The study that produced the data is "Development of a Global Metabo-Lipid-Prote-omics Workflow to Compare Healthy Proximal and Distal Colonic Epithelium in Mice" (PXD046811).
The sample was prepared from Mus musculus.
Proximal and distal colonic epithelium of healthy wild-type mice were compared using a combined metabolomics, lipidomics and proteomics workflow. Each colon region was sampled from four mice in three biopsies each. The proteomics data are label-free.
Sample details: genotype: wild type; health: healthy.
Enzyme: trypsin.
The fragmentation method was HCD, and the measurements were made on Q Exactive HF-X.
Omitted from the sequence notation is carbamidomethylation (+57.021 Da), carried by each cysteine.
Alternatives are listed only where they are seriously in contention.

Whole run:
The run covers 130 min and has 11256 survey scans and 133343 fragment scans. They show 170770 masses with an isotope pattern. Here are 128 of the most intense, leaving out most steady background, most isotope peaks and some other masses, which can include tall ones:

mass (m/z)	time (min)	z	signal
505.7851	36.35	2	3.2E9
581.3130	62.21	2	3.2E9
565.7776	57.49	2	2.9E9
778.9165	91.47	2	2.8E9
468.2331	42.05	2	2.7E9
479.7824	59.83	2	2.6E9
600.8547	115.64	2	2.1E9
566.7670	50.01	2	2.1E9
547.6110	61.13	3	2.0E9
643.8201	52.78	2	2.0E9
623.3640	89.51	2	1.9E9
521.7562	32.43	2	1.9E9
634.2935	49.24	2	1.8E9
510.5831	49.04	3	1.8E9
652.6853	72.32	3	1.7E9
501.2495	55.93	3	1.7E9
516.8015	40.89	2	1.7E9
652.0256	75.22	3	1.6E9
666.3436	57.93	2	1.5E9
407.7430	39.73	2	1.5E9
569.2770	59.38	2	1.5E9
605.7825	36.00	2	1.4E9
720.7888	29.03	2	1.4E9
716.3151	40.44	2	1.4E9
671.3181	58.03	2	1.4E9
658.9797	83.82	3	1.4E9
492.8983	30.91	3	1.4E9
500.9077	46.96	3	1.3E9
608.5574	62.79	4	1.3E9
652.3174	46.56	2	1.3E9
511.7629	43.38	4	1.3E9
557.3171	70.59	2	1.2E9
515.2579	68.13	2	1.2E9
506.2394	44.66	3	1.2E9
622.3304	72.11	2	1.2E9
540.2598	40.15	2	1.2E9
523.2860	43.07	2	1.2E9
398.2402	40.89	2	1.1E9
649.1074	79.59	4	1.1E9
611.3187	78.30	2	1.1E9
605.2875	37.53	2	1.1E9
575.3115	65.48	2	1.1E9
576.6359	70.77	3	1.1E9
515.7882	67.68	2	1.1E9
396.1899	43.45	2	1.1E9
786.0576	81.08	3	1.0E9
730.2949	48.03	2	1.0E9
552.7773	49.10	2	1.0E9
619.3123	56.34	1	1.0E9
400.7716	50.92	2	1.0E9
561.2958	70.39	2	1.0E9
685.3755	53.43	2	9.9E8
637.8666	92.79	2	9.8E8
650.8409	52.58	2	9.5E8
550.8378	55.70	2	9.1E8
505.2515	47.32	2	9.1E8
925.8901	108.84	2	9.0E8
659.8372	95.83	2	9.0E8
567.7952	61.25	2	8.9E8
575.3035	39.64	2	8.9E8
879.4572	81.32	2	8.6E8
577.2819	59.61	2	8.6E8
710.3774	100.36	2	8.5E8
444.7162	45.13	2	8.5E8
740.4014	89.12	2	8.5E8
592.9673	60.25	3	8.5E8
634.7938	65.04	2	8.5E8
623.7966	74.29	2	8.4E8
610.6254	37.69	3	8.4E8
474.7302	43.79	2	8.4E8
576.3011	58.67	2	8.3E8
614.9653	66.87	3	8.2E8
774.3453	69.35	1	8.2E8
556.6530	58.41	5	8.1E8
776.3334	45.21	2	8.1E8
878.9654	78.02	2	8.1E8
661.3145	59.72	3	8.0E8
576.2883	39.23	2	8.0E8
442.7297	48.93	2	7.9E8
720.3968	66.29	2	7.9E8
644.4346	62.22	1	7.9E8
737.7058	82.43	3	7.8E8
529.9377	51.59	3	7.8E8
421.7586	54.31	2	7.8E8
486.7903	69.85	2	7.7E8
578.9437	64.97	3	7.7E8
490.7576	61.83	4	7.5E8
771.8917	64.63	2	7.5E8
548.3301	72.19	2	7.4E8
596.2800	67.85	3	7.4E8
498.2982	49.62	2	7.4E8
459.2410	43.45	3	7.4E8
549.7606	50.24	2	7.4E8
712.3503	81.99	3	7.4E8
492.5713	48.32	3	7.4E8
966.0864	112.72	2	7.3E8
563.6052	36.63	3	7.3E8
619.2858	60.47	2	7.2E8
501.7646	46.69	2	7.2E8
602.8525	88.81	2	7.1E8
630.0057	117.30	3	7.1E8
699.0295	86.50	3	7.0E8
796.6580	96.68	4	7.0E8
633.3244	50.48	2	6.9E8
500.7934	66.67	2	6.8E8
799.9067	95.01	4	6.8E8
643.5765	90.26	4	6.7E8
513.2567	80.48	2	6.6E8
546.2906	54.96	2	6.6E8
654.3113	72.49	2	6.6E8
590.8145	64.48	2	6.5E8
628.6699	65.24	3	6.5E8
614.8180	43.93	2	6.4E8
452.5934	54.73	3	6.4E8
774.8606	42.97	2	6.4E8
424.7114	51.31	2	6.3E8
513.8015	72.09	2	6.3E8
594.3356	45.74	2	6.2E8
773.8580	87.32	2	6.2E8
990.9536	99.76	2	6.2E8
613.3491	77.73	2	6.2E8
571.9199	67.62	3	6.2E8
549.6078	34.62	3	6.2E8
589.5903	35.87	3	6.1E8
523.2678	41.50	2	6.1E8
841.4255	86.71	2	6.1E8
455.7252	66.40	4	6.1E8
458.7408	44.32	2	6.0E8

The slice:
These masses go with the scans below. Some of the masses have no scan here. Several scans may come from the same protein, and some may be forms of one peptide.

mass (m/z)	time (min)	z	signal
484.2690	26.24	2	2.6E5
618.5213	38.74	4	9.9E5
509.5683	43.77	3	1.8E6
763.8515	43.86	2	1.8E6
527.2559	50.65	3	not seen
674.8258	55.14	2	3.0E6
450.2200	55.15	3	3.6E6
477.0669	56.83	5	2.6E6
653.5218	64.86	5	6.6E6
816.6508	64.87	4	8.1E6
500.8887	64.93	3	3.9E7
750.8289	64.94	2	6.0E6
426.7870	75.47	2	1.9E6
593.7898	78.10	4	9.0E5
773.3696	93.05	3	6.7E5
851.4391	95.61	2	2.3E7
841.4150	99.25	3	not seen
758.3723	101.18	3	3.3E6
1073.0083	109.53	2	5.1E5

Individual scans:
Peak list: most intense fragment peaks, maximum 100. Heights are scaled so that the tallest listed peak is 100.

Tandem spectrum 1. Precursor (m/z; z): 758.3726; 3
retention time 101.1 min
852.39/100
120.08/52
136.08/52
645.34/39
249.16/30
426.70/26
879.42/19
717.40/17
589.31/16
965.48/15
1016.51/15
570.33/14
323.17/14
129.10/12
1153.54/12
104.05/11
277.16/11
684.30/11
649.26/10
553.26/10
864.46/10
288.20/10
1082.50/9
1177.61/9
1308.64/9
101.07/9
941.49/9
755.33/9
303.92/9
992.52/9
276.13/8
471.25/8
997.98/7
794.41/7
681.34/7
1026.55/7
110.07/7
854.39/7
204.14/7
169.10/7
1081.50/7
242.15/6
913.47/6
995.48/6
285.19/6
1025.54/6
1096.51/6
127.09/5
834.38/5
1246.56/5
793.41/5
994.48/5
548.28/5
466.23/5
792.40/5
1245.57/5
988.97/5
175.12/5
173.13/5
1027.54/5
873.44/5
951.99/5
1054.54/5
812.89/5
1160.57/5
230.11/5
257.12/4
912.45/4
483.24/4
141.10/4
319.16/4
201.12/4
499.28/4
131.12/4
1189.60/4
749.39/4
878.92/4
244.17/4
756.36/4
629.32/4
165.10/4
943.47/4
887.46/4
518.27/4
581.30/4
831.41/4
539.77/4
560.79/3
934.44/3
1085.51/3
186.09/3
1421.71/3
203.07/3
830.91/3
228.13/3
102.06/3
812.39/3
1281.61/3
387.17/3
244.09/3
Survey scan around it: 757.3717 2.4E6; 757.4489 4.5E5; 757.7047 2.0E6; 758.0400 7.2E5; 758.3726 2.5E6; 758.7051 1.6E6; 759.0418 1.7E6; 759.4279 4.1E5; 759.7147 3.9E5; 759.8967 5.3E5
Proposed sequence: KENVVFFQQGMLPAMSFDGK
Confidence: 99%
From: UDP-N-acetylhexosamine pyrophosphorylase (Uap1, Q91YN5)
Assigned peaks: 204.14 is y2 | 319.16 is y3 | 466.23 is y4 | 553.26 is y5 | 684.30 is y6 | 755.33 is y7 | 852.39 is y8 | 426.70 is y8^2 | 965.48 is y9 | 483.24 is y9^2 | 1096.51 is y10 | 1153.54 is y11 | 471.25 is b4 | 570.33 is b5 | 717.40 is b6 | 864.46 is b7 | 992.52 is b8 | 560.79 is b9^2 | 1177.61 is b10 | 589.31 is b10^2 | 1308.64 is b11 | 129.10 is y1-18 | 834.38 is y8-18 | 277.16 is b5-17^2 | 1160.57 is b10-17 | 141.10 is int PA-28 | 169.10 is int PA | 186.09 is int QG | 244.09 is int EN | 257.12 is int QQ | 276.13 is int FQ | 387.17 is int PAMS | 649.26 is int PAMSFD | 101.07 is imm Q | 102.06 is imm E | 104.05 is imm M | 120.08 is imm F

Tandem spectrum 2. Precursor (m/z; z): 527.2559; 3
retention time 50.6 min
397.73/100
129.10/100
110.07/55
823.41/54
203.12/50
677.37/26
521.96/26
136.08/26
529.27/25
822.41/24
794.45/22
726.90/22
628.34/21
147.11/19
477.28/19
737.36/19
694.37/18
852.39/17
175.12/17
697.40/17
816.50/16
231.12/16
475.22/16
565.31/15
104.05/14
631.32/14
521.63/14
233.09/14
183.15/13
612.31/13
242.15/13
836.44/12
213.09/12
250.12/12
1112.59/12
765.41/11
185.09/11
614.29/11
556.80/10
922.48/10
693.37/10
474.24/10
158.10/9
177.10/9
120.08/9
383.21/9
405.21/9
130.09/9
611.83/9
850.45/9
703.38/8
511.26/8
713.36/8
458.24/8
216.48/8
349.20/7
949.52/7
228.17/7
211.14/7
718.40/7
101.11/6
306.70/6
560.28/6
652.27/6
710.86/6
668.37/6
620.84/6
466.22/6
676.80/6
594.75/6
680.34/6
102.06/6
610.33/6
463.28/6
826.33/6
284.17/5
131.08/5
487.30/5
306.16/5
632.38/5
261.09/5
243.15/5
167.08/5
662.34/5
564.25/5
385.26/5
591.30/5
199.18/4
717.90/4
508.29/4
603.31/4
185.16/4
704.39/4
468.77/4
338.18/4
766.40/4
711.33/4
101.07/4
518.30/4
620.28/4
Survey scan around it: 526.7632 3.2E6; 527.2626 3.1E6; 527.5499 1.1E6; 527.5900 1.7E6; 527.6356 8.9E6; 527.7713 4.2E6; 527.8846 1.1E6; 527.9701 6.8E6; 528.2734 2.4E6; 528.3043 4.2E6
Proposed sequence: NKVSMAPDGN[+0.9840]GGLYR
Confidence: 90%
From: UDP-N-acetylhexosamine pyrophosphorylase (Uap1, Q91YN5)
Assigned peaks: 175.12 is y1 | 338.18 is y2 | 508.29 is y4 | 565.31 is y5 | 680.34 is y6 | 737.36 is y7 | 852.39 is y8 | 475.22 is y9^2 | 243.15 is b2 | 560.28 is b5 | 631.32 is b6 | 466.22 is y9-18^2 | 614.29 is b6-17 | 101.11 is imm K | 104.05 is imm M | 136.08 is imm Y

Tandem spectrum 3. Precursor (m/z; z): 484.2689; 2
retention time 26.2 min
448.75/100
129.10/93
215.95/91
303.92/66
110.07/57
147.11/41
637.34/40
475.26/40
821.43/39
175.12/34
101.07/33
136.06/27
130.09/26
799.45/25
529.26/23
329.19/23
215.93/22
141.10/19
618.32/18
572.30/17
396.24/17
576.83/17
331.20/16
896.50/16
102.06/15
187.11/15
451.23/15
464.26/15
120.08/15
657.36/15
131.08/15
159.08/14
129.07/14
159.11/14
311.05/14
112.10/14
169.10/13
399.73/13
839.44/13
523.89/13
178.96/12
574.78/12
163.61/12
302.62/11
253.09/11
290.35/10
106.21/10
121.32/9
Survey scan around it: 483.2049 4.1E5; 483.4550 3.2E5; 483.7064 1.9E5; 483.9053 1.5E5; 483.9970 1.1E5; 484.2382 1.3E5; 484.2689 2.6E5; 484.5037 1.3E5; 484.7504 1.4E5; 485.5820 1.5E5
Proposed sequence: APARPSGPSK
Confidence: 99%
From: Coatomer subunit delta (Arcn1, Q5XJY5)
Assigned peaks: 147.11 is y1 | 331.20 is y3 | 572.30 is y6 | 799.45 is y8 | 896.50 is y9 | 448.75 is y9^2 | 169.10 is b2 | 396.24 is b4 | 637.34 is b7 | 821.43 is b9 | 129.10 is y1-18 | 130.09 is y1-17 | 141.10 is a2 | 475.26 is parent-18^2

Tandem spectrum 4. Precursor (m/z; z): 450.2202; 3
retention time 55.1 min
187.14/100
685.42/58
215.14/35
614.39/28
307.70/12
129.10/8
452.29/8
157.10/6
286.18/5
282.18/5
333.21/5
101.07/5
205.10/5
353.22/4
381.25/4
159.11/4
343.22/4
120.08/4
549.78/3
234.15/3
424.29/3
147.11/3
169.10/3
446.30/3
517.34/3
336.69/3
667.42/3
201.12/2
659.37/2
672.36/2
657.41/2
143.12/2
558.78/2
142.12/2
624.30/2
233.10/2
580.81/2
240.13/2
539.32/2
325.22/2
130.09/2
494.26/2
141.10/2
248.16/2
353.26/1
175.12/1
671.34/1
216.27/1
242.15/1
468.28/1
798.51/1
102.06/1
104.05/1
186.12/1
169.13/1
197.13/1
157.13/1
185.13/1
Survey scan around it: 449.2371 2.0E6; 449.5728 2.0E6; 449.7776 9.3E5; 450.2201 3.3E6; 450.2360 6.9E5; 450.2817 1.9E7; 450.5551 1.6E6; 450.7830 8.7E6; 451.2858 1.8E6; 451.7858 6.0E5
Proposed sequence: TMESTKEFFTK
Confidence: 90%
From: UDP-N-acetylhexosamine pyrophosphorylase (Uap1, Q91YN5)
Assigned peaks: 147.11 is y1 | 248.16 is y2 | 671.34 is y5 | 494.26 is y8^2 | 558.78 is y9^2 | 624.30 is y10^2 | 233.10 is b2 | 129.10 is y1-18 | 130.09 is y1-17 | 549.78 is y9-18^2 | 205.10 is a2 | 102.06 is imm E | 104.05 is imm M | 120.08 is imm F
Likely interfering peptide: TIAPALVSK (2+, m/z 450.28): 215.14 is b2 | 234.15 is y2 | 286.18 is b3 | 333.21 is y3 | 446.30 is y4 | 517.34 is y5 | 614.39 is y6 | 685.42 is y7 | 798.51 is y8

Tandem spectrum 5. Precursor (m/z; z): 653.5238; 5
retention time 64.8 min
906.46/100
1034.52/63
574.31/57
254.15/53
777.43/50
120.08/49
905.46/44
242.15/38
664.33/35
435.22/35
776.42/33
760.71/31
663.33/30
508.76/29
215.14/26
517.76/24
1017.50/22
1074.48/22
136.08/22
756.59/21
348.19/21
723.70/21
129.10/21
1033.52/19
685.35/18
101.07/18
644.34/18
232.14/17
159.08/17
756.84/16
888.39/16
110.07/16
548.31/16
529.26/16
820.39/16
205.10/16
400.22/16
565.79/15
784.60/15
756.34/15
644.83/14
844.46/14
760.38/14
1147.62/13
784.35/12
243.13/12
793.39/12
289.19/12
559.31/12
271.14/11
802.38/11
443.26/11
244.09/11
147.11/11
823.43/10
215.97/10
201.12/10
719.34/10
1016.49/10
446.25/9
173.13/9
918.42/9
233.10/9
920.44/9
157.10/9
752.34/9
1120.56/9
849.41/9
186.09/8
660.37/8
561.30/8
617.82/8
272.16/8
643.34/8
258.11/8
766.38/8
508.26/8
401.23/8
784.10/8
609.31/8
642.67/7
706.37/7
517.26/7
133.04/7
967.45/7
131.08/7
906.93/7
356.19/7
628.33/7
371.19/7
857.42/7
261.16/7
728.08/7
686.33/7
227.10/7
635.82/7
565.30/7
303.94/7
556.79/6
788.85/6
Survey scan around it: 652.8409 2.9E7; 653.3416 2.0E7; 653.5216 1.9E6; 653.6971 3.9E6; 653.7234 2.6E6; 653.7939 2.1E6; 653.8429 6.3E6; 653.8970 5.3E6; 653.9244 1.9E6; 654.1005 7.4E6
Proposed sequence: KTETVCTFQDGALVQHQQWDGKESTITR
Confidence: 90%
From: Fatty acid-binding protein 5 (Fabp5, Q05816)
Assigned peaks: 706.37 is y6 | 446.25 is y8^2 | 793.39 is y13^2 | 529.26 is y13^3 | 857.42 is y14^2 | 642.67 is y16^3 | 685.35 is y18^3 | 723.70 is y19^3 | 766.38 is y20^3 | 559.31 is b5 | 719.34 is b6 | 820.39 is b7 | 967.45 is b8 | 802.38 is b7-18 | 101.07 is imm Q | 110.07 is imm H | 120.08 is imm F | 133.04 is imm C(cam)
Likely interfering peptide: ASLQELDLSSNK (2+, m/z 652.84): 147.11 is y1 | 159.08 is b2 | 261.16 is y2 | 272.16 is b3 | 348.19 is y3 | 400.22 is b4 | 435.22 is y4 | 548.31 is y5 | 663.33 is y6 | 776.42 is y7 | 905.46 is y8 | 1033.52 is y9

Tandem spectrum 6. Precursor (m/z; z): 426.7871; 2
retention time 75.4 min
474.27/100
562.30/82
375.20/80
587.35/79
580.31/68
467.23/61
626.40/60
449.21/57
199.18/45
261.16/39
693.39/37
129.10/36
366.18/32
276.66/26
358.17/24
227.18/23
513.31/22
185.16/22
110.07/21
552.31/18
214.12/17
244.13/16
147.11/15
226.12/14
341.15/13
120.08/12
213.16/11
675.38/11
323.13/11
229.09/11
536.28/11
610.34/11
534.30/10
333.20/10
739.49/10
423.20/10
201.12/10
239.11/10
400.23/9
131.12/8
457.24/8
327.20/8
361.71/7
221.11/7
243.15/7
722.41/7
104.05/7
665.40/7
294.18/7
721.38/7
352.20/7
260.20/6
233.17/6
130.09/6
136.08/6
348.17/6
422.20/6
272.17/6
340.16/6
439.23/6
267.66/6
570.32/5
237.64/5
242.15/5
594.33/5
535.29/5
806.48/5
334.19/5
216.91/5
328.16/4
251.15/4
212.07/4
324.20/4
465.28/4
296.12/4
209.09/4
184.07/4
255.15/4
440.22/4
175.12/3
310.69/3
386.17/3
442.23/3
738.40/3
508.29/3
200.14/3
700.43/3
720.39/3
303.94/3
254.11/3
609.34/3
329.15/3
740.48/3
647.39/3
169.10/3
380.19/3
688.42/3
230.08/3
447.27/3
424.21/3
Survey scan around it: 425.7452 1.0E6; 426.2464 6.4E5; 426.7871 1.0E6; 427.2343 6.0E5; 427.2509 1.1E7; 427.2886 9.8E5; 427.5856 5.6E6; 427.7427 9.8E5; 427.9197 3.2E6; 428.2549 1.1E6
Proposed sequence: ILLLQPR
Confidence: 65%
Runners-up: LLLLQPR (25%)
Leucine and isoleucine cannot be told apart here.
From: Methylcrotonoyl-CoA carboxylase subunit alpha, mitochondrial (Mccc1, Q99MR8) (or a close relative)
Assigned peaks for the leading candidate: 175.12 is y1 | 272.17 is y2 | 400.23 is y3 | 513.31 is y4 | 626.40 is y5 | 739.49 is y6 | 227.18 is b2 | 255.15 is y2-17 | 199.18 is a2

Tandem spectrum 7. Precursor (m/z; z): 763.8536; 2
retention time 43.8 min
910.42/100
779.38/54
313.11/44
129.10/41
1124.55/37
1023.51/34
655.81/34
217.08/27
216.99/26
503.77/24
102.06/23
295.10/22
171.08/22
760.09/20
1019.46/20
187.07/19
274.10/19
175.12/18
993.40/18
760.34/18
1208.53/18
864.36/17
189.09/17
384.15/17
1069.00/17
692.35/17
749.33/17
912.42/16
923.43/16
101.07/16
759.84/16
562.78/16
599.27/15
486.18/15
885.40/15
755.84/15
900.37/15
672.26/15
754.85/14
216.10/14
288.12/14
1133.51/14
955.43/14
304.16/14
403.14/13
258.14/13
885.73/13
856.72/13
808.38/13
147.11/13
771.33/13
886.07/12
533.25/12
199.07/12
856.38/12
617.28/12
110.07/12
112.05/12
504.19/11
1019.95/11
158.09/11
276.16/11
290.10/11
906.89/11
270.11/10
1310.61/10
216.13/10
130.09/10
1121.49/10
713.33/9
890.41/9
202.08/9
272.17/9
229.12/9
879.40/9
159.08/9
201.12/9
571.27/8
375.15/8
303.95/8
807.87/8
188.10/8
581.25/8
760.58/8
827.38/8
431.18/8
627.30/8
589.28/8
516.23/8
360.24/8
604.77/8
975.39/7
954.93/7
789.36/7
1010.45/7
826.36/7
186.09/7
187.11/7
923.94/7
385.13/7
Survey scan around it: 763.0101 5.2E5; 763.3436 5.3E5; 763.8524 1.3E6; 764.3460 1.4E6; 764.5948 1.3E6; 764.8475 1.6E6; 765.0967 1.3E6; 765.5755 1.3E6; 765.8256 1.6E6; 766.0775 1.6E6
Proposed sequence: SEGETIMSSNMGKR
Confidence: 99%
From: Coatomer subunit delta (Arcn1, Q5XJY5)
Assigned peaks: 175.12 is y1 | 360.24 is y3 | 692.35 is y6 | 779.38 is y7 | 910.42 is y8 | 1023.51 is y9 | 1124.55 is y10 | 562.78 is y10^2 | 627.30 is y11^2 | 1310.61 is y12 | 655.81 is y12^2 | 217.08 is b2 | 274.10 is b3 | 403.14 is b4 | 504.19 is b5 | 617.28 is b6 | 158.09 is y1-17 | 199.07 is b2-18 | 385.13 is b4-18 | 486.18 is b5-18 | 599.27 is b6-18 | 189.09 is a2 | 375.15 is a4 | 589.28 is a6 | 754.85 is parent-18^2 | 270.11 is int GET-18 | 288.12 is int GET | 102.06 is imm E

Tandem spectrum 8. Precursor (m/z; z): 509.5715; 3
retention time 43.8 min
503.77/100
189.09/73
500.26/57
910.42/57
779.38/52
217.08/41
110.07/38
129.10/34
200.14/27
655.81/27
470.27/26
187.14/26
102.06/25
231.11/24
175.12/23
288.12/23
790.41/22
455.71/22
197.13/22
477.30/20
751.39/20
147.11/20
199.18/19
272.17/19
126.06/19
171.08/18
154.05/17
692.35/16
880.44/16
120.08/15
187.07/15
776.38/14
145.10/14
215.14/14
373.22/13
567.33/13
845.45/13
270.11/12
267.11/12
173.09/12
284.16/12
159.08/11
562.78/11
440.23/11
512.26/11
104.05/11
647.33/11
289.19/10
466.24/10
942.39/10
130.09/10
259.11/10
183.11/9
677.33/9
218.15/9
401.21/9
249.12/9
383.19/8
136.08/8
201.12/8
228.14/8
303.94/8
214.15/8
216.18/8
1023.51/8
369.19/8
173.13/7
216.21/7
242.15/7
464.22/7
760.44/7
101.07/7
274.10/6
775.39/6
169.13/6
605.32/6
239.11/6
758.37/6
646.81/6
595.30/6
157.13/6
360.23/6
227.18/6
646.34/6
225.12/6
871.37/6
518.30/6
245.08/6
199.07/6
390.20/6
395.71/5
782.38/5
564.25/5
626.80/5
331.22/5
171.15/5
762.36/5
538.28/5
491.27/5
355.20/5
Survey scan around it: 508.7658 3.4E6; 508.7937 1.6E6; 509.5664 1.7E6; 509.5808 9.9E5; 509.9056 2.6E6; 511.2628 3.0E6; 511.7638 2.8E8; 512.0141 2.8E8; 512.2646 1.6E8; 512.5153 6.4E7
The same neutral mass as scan 7, in a different charge state and at about the same time. Recurring here: scan 7's y1, y3, y6, y7, y8, y9, y10^2 and y12^2.
Proposed sequence: SEGETIMSSNMGKR
Confidence: 99%
From: Coatomer subunit delta (Arcn1, Q5XJY5)
Assigned peaks: 175.12 is y1 | 360.23 is y3 | 491.27 is y4 | 605.32 is y5 | 692.35 is y6 | 779.38 is y7 | 390.20 is y7^2 | 910.42 is y8 | 455.71 is y8^2 | 1023.51 is y9 | 512.26 is y9^2 | 562.78 is y10^2 | 655.81 is y12^2 | 217.08 is b2 | 274.10 is b3 | 762.36 is y7-17 | 646.81 is y12-18^2 | 199.07 is b2-18 | 189.09 is a2 | 270.11 is int GET-18 | 288.12 is int GET | 102.06 is imm E | 104.05 is imm M

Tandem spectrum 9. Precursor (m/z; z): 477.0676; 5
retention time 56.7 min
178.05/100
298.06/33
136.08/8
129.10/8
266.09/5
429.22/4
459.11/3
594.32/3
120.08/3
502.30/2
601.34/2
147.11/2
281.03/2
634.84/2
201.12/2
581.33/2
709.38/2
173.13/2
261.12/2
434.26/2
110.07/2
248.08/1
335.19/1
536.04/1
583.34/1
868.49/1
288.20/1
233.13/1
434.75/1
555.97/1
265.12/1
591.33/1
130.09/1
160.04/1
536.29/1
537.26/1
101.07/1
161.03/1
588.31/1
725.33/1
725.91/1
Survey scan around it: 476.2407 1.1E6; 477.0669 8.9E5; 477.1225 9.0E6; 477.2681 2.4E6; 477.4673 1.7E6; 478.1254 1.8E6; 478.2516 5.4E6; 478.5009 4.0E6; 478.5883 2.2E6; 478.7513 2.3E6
Proposed sequence: KIPYVDSQGHFIKPDKPNGIK
Confidence: 90%
From: a variant or close relative of UDP-N-acetylhexosamine pyrophosphorylase (Uap1, Q91YN5)
Assigned peaks: 147.11 is y1 | 868.49 is y8 | 434.75 is y8^2 | 725.91 is y13^2 | 555.97 is y15^3 | 594.32 is y16^3 | 502.30 is b4 | 129.10 is y1-18 | 130.09 is y1-17 | 101.07 is imm Q | 110.07 is imm H | 120.08 is imm F | 136.08 is imm Y

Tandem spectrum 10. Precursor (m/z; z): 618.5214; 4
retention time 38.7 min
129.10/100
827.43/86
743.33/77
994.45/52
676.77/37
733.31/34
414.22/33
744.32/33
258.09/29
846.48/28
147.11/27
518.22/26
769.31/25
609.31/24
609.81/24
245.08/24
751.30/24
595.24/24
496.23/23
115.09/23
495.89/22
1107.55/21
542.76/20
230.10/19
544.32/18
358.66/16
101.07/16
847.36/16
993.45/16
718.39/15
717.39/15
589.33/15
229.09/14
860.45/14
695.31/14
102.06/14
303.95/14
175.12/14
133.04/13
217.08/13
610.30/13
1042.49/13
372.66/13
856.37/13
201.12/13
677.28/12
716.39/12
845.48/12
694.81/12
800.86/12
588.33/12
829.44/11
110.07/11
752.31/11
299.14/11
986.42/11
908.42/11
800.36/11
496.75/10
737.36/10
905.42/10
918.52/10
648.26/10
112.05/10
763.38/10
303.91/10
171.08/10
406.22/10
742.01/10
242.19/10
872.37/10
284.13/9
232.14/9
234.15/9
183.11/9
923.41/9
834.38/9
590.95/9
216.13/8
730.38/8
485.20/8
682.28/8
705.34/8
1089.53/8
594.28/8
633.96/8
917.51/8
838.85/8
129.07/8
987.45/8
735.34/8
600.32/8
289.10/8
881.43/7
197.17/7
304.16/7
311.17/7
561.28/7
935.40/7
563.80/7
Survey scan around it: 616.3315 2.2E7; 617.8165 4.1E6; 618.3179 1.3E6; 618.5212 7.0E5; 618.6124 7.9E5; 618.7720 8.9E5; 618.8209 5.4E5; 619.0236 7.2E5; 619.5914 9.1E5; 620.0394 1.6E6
Proposed sequence: SCRNPEQNPCSVHAQCIEER
Confidence: 99%
From: Thrombospondin-4 (Thbs4, Q9Z1T2)
Assigned peaks: 175.12 is y1 | 304.16 is y2 | 834.38 is y6 | 905.42 is y7 | 1042.49 is y8 | 694.81 is y11^2 | 743.33 is y12^2 | 495.89 is y12^3 | 800.36 is y13^2 | 742.01 is y18^3 | 518.22 is b4 | 744.32 is b6 | 372.66 is b6^2 | 872.37 is b7 | 986.42 is b8 | 299.14 is b5-18^2 | 485.20 is b8-17^2 | 101.07 is imm Q | 102.06 is imm E | 110.07 is imm H | 133.04 is imm C(cam) | 695.31 is y11^2+i | 800.86 is y13^2+i
Likely interfering peptide: GHEDGVSSPCPGEPNVSK (3+, m/z 618.28): 147.11 is y1 | 234.15 is y2 | 544.32 is y5 | 682.28 is b7 | 730.38 is y7 | 769.31 is b8 | 827.43 is y8

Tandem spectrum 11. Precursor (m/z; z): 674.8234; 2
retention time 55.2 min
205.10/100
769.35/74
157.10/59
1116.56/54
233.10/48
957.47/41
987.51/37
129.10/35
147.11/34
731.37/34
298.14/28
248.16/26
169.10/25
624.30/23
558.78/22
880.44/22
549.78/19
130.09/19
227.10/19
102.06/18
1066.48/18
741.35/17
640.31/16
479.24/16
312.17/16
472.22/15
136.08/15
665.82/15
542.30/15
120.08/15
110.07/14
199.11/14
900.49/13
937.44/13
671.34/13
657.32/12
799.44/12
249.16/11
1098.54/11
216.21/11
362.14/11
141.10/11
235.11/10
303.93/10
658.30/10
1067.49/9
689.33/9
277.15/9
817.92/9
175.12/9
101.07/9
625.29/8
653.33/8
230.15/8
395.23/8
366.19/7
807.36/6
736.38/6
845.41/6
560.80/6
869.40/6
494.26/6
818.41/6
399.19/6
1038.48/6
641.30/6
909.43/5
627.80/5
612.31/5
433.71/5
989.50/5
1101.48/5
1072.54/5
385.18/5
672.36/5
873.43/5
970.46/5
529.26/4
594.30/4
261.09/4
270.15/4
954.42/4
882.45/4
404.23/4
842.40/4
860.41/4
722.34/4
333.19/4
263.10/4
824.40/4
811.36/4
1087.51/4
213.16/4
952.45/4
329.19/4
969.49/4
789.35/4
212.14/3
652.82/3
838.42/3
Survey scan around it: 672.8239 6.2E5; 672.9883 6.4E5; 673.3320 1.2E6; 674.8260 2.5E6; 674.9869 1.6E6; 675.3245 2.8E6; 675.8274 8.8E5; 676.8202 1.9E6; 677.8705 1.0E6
Same neutral mass as scan 4, in a different charge state and at about the same time. The peaks in common include scan 4's b2, y1, y2, y5, y9^2 and y10^2.
Proposed sequence: TMESTKEFFTK
Confidence: 90%
From: UDP-N-acetylhexosamine pyrophosphorylase (Uap1, Q91YN5)
Assigned peaks: 147.11 is y1 | 248.16 is y2 | 395.23 is y3 | 542.30 is y4 | 671.34 is y5 | 799.44 is y6 | 900.49 is y7 | 987.51 is y8 | 1116.56 is y9 | 558.78 is y9^2 | 624.30 is y10^2 | 233.10 is b2 | 362.14 is b3 | 807.36 is b7 | 954.42 is b8 | 1101.48 is b9 | 129.10 is y1-18 | 130.09 is y1-17 | 230.15 is y2-18 | 653.33 is y5-18 | 1098.54 is y9-18 | 549.78 is y9-18^2 | 789.35 is b7-18 | 205.10 is a2 | 665.82 is parent-18^2 | 102.06 is imm E | 120.08 is imm F

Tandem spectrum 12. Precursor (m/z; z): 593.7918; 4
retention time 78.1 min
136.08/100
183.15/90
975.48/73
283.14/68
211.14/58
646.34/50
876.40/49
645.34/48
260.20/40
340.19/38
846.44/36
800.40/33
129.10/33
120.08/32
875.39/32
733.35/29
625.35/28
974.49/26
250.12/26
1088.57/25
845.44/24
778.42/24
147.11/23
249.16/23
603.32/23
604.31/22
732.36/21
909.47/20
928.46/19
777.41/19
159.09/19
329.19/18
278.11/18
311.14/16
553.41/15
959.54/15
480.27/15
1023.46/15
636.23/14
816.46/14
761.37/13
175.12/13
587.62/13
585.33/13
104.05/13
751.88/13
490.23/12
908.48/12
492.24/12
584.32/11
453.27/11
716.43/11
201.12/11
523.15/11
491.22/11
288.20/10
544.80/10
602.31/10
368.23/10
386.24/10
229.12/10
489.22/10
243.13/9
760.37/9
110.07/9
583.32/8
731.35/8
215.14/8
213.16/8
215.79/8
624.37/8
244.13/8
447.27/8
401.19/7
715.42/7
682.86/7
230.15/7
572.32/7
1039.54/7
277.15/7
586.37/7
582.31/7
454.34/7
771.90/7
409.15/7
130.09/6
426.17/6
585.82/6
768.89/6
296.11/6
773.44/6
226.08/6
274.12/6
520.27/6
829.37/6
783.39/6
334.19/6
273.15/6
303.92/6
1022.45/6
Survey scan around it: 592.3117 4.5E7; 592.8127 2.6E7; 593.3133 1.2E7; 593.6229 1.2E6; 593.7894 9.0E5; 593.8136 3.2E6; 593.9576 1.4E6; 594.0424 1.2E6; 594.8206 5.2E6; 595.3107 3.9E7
Proposed sequence: not identified
Some peaks fit a peptide that may have been co-isolated: PLELELCPGR (2+, m/z 592.31): 175.12 is y1 | 211.14 is b2 | 329.19 is y3 | 340.19 is b3 | 453.27 is b4 | 489.22 is y4 | 582.31 is b5 | 602.31 is y5 | 731.35 is y6

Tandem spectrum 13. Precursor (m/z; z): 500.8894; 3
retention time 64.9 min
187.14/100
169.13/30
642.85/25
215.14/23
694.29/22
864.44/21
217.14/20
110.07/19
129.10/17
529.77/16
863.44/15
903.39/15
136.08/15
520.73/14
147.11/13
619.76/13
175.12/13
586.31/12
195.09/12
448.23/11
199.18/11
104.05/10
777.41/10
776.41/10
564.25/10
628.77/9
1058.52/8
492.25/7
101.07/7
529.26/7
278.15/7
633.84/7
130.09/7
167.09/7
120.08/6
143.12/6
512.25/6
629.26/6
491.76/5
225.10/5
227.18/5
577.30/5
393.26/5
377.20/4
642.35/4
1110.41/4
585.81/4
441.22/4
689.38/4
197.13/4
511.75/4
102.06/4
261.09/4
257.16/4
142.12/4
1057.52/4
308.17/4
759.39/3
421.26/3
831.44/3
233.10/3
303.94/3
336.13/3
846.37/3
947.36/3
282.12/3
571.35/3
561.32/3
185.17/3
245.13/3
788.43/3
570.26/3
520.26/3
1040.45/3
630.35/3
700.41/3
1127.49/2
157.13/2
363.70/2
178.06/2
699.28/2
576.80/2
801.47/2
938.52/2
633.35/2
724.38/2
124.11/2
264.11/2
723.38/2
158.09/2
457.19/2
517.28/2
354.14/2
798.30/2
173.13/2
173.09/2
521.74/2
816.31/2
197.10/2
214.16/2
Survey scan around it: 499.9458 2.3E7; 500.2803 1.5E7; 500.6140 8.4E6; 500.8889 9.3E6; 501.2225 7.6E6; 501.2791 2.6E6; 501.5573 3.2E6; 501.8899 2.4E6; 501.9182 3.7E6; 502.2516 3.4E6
Proposed sequence: LMESHGFEEYMK
Confidence: 99%
From: Fatty acid-binding protein 5 (Fabp5, Q05816)
Assigned peaks: 147.11 is y1 | 278.15 is y2 | 441.22 is y3 | 570.26 is y4 | 846.37 is y6 | 903.39 is y7 | 1040.45 is y8 | 520.73 is y8^2 | 1127.49 is y9 | 564.25 is y9^2 | 628.77 is y10^2 | 694.29 is y11^2 | 245.13 is b2 | 129.10 is y1-18 | 130.09 is y1-17 | 619.76 is y10-18^2 | 217.14 is a2 | 264.11 is int SHG-18 | 282.12 is int SHG | 336.13 is int ESH-18 | 354.14 is int ESH | 102.06 is imm E | 104.05 is imm M | 110.07 is imm H | 120.08 is imm F | 136.08 is imm Y

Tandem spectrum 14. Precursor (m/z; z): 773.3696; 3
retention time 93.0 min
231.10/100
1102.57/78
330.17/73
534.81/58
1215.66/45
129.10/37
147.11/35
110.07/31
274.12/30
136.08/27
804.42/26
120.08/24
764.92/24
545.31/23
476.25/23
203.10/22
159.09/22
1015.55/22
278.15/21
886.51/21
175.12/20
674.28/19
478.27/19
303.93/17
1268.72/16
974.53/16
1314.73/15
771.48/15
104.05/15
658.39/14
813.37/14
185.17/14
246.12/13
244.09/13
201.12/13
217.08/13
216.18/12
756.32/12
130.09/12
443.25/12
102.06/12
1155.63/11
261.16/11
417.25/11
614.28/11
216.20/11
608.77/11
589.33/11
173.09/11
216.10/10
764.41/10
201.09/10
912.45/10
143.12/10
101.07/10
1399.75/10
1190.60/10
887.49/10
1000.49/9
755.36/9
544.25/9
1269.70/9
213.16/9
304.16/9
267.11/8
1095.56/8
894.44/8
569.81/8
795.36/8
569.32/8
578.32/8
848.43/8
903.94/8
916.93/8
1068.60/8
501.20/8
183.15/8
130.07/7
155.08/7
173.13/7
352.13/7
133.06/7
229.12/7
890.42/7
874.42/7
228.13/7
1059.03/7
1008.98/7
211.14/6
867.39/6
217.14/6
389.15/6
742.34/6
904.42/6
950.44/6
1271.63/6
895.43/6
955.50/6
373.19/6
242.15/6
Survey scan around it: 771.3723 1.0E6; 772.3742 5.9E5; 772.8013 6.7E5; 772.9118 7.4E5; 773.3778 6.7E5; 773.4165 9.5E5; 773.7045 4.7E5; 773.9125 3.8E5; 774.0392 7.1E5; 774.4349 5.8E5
Proposed sequence: DQEQLQAWESEGLSQISQNK
Confidence: 99%
From: UDP-N-acetylhexosamine pyrophosphorylase (Uap1, Q91YN5)
Assigned peaks: 147.11 is y1 | 261.16 is y2 | 476.25 is y4 | 589.33 is y5 | 804.42 is y7 | 974.53 is y9 | 1190.60 is y11 | 244.09 is b2 | 501.20 is b4 | 614.28 is b5 | 742.34 is b6 | 813.37 is b7 | 129.10 is y1-18 | 130.09 is y1-17 | 795.36 is b7-18 | 216.10 is a2 | 101.07 is imm Q | 102.06 is imm E | 159.09 is imm W
Likely interfering peptide: TEVLSEDLLQIER (2+, m/z 772.92): 175.12 is y1 | 231.10 is b2 | 304.16 is y2 | 330.17 is b3 | 417.25 is y3 | 443.25 is b4 | 545.31 is y4 | 658.39 is y5 | 771.48 is y6 | 886.51 is y7 | 1015.55 is y8 | 1102.57 is y9 | 1215.66 is y10 | 1314.73 is y11

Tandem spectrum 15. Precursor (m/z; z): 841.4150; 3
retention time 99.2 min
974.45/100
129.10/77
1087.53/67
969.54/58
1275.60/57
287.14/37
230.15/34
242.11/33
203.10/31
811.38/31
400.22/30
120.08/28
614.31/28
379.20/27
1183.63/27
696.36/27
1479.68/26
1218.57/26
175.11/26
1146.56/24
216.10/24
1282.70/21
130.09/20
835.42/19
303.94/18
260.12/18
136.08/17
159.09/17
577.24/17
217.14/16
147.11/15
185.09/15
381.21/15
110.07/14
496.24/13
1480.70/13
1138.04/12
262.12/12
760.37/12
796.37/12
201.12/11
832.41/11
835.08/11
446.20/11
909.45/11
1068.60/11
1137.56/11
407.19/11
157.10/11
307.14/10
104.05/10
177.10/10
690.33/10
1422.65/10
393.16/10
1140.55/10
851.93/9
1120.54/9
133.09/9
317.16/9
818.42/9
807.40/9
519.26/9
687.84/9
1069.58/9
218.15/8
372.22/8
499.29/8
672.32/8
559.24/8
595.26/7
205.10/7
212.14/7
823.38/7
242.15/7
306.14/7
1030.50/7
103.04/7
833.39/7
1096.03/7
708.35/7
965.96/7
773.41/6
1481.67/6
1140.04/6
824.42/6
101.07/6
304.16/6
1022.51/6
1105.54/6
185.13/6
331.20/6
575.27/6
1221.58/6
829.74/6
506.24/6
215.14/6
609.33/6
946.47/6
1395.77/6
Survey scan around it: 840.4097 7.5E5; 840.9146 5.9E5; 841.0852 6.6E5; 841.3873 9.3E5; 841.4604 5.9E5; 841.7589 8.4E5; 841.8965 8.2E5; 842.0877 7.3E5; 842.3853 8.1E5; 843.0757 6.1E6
Proposed sequence: TKTEDMISQLHTN[+0.9840]LLGSMLTCK
Confidence: 65%
Runners-up: TKTEDMISQLHTNLLGSMLTCK isolated at M+1 (15%); something unlisted (20%)
From: 3-oxoacyl-[acyl-carrier-protein] reductase (Cbr4, Q91VT4), if the peptide is right
Assigned peaks for the leading candidate: 147.11 is y1 | 307.14 is y2 | 796.37 is y7 | 909.45 is y8 | 1137.56 is y10 | 230.15 is b2 | 331.20 is b3 | 575.27 is b5 | 807.40 is b14^2 | 129.10 is y1-18 | 130.09 is y1-17 | 1120.54 is y10-17 | 1221.58 is y11-17 | 1087.53 is y19-18^2 | 1138.04 is y20-18^2 | 212.14 is b2-18 | 157.10 is b3-18^2 | 835.42 is parent-18^3 | 101.07 is imm Q | 104.05 is imm M | 110.07 is imm H

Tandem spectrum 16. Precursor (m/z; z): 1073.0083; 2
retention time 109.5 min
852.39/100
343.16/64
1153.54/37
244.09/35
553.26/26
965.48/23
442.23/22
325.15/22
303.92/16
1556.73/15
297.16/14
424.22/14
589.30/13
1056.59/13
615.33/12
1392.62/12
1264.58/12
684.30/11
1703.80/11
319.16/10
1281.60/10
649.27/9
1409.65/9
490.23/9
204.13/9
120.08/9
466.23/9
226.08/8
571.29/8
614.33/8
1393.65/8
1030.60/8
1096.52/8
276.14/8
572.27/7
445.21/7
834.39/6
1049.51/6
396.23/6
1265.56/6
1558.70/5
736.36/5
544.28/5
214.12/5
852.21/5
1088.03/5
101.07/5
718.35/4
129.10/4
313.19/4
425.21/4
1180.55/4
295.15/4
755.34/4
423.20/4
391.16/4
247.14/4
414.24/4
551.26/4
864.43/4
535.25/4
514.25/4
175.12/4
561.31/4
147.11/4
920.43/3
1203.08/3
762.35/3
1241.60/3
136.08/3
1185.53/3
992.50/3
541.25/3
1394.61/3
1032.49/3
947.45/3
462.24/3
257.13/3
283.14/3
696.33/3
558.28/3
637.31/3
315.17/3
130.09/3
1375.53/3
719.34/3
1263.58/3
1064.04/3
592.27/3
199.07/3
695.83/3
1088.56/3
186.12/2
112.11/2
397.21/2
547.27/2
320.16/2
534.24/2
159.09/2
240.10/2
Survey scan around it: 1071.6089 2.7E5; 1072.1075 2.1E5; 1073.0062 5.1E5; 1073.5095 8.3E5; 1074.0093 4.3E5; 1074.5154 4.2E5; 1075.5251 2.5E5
Compared with scan 1, this peptide measures about 128.09 Da lighter. Shared peaks include that scan's y4, y5, y6, y7, y8, y9, y10 and y11. Moved by the same mass: that scan's b4 to 343.16 (b3 here), b5 to 442.23 (b4 here), b6 to 589.30 (b5 here), b7 to 736.36 (b6 here), b8 to 864.43 (b7 here).
Proposed sequence: ENVVFFQQGMLPAMSFDGK
Confidence: 99%
From: UDP-N-acetylhexosamine pyrophosphorylase (Uap1, Q91YN5)
Assigned peaks: 147.11 is y1 | 204.13 is y2 | 319.16 is y3 | 466.23 is y4 | 553.26 is y5 | 684.30 is y6 | 755.34 is y7 | 852.39 is y8 | 965.48 is y9 | 1096.52 is y10 | 1153.54 is y11 | 1281.60 is y12 | 1409.65 is y13 | 1556.73 is y14 | 1703.80 is y15 | 244.09 is b2 | 343.16 is b3 | 442.23 is b4 | 589.30 is b5 | 736.36 is b6 | 864.43 is b7 | 1049.51 is b9 | 1180.55 is b10 | 129.10 is y1-18 | 130.09 is y1-17 | 186.12 is y2-18 | 535.25 is y5-18 | 834.39 is y8-18 | 1263.58 is y12-18 | 1264.58 is y12-17 | 1392.62 is y13-17 | 696.33 is y13-18^2 | 226.08 is b2-18 | 325.15 is b3-18 | 424.22 is b4-18 | 571.29 is b5-18 | 572.27 is b5-17 | 718.35 is b6-18 | 719.34 is b6-17 | 1032.49 is b9-17 | 315.17 is a3 | 414.24 is a4 | 214.12 is int NV | 247.14 is int VF | 257.13 is int QQ | 276.14 is int FQ | 295.15 is int FF | 313.19 is int NVV | 423.20 is int FFQ | 534.24 is int PAMSF | 551.26 is int FFQQ | 649.27 is int PAMSFD | 101.07 is imm Q | 120.08 is imm F

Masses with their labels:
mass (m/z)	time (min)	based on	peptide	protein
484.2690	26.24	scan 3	APARPSGPSK	Arcn1
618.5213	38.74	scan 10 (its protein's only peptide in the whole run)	SCRNPEQNPCSVHAQCIEER	Thbs4 (rests on one peptide)
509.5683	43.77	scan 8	SEGETIMSSNMGKR	Arcn1
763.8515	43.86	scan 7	SEGETIMSSNMGKR	Arcn1
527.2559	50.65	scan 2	NKVSMAPDGN[+0.9840]GGLYR	Uap1
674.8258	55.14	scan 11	TMESTKEFFTK	Uap1
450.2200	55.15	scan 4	TMESTKEFFTK	Uap1
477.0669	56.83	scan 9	KIPYVDSQGHFIKPDKPNGIK	a variant or close relative of Uap1
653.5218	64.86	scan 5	KTETVCTFQDGALVQHQQWDGKESTITR	Fabp5
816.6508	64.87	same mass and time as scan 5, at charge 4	KTETVCTFQDGALVQHQQWDGKESTITR	Fabp5
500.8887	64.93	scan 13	LMESHGFEEYMK	Fabp5
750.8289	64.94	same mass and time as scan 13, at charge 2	LMESHGFEEYMK	Fabp5
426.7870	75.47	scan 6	ILLLQPR (I or L uncertain)	Mccc1 (or a close relative)
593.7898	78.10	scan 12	unknown	-
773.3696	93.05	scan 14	DQEQLQAWESEGLSQISQNK	Uap1
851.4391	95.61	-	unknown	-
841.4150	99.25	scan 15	TKTEDMISQLHTN[+0.9840]LLGSMLTCK (uncertain)	Cbr4, if the peptide is right
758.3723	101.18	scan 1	KENVVFFQQGMLPAMSFDGK	Uap1
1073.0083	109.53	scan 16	ENVVFFQQGMLPAMSFDGK	Uap1

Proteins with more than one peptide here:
- Scans 1, 2, 4, 9, 11, 14 and 16: 6 peptides of UDP-N-acetylhexosamine pyrophosphorylase (Uap1, Q91YN5) or of its close relatives.
- Scans 3, 7 and 8: 2 peptides of Coatomer subunit delta (Arcn1, Q5XJY5). These scans cover residues 215-224 and 244-257 of its 511 residues.
- Scans 5 and 13: 2 peptides of Fatty acid-binding protein 5 (Fabp5, Q05816). These scans cover residues 13-24 and 82-109 of its 135 residues.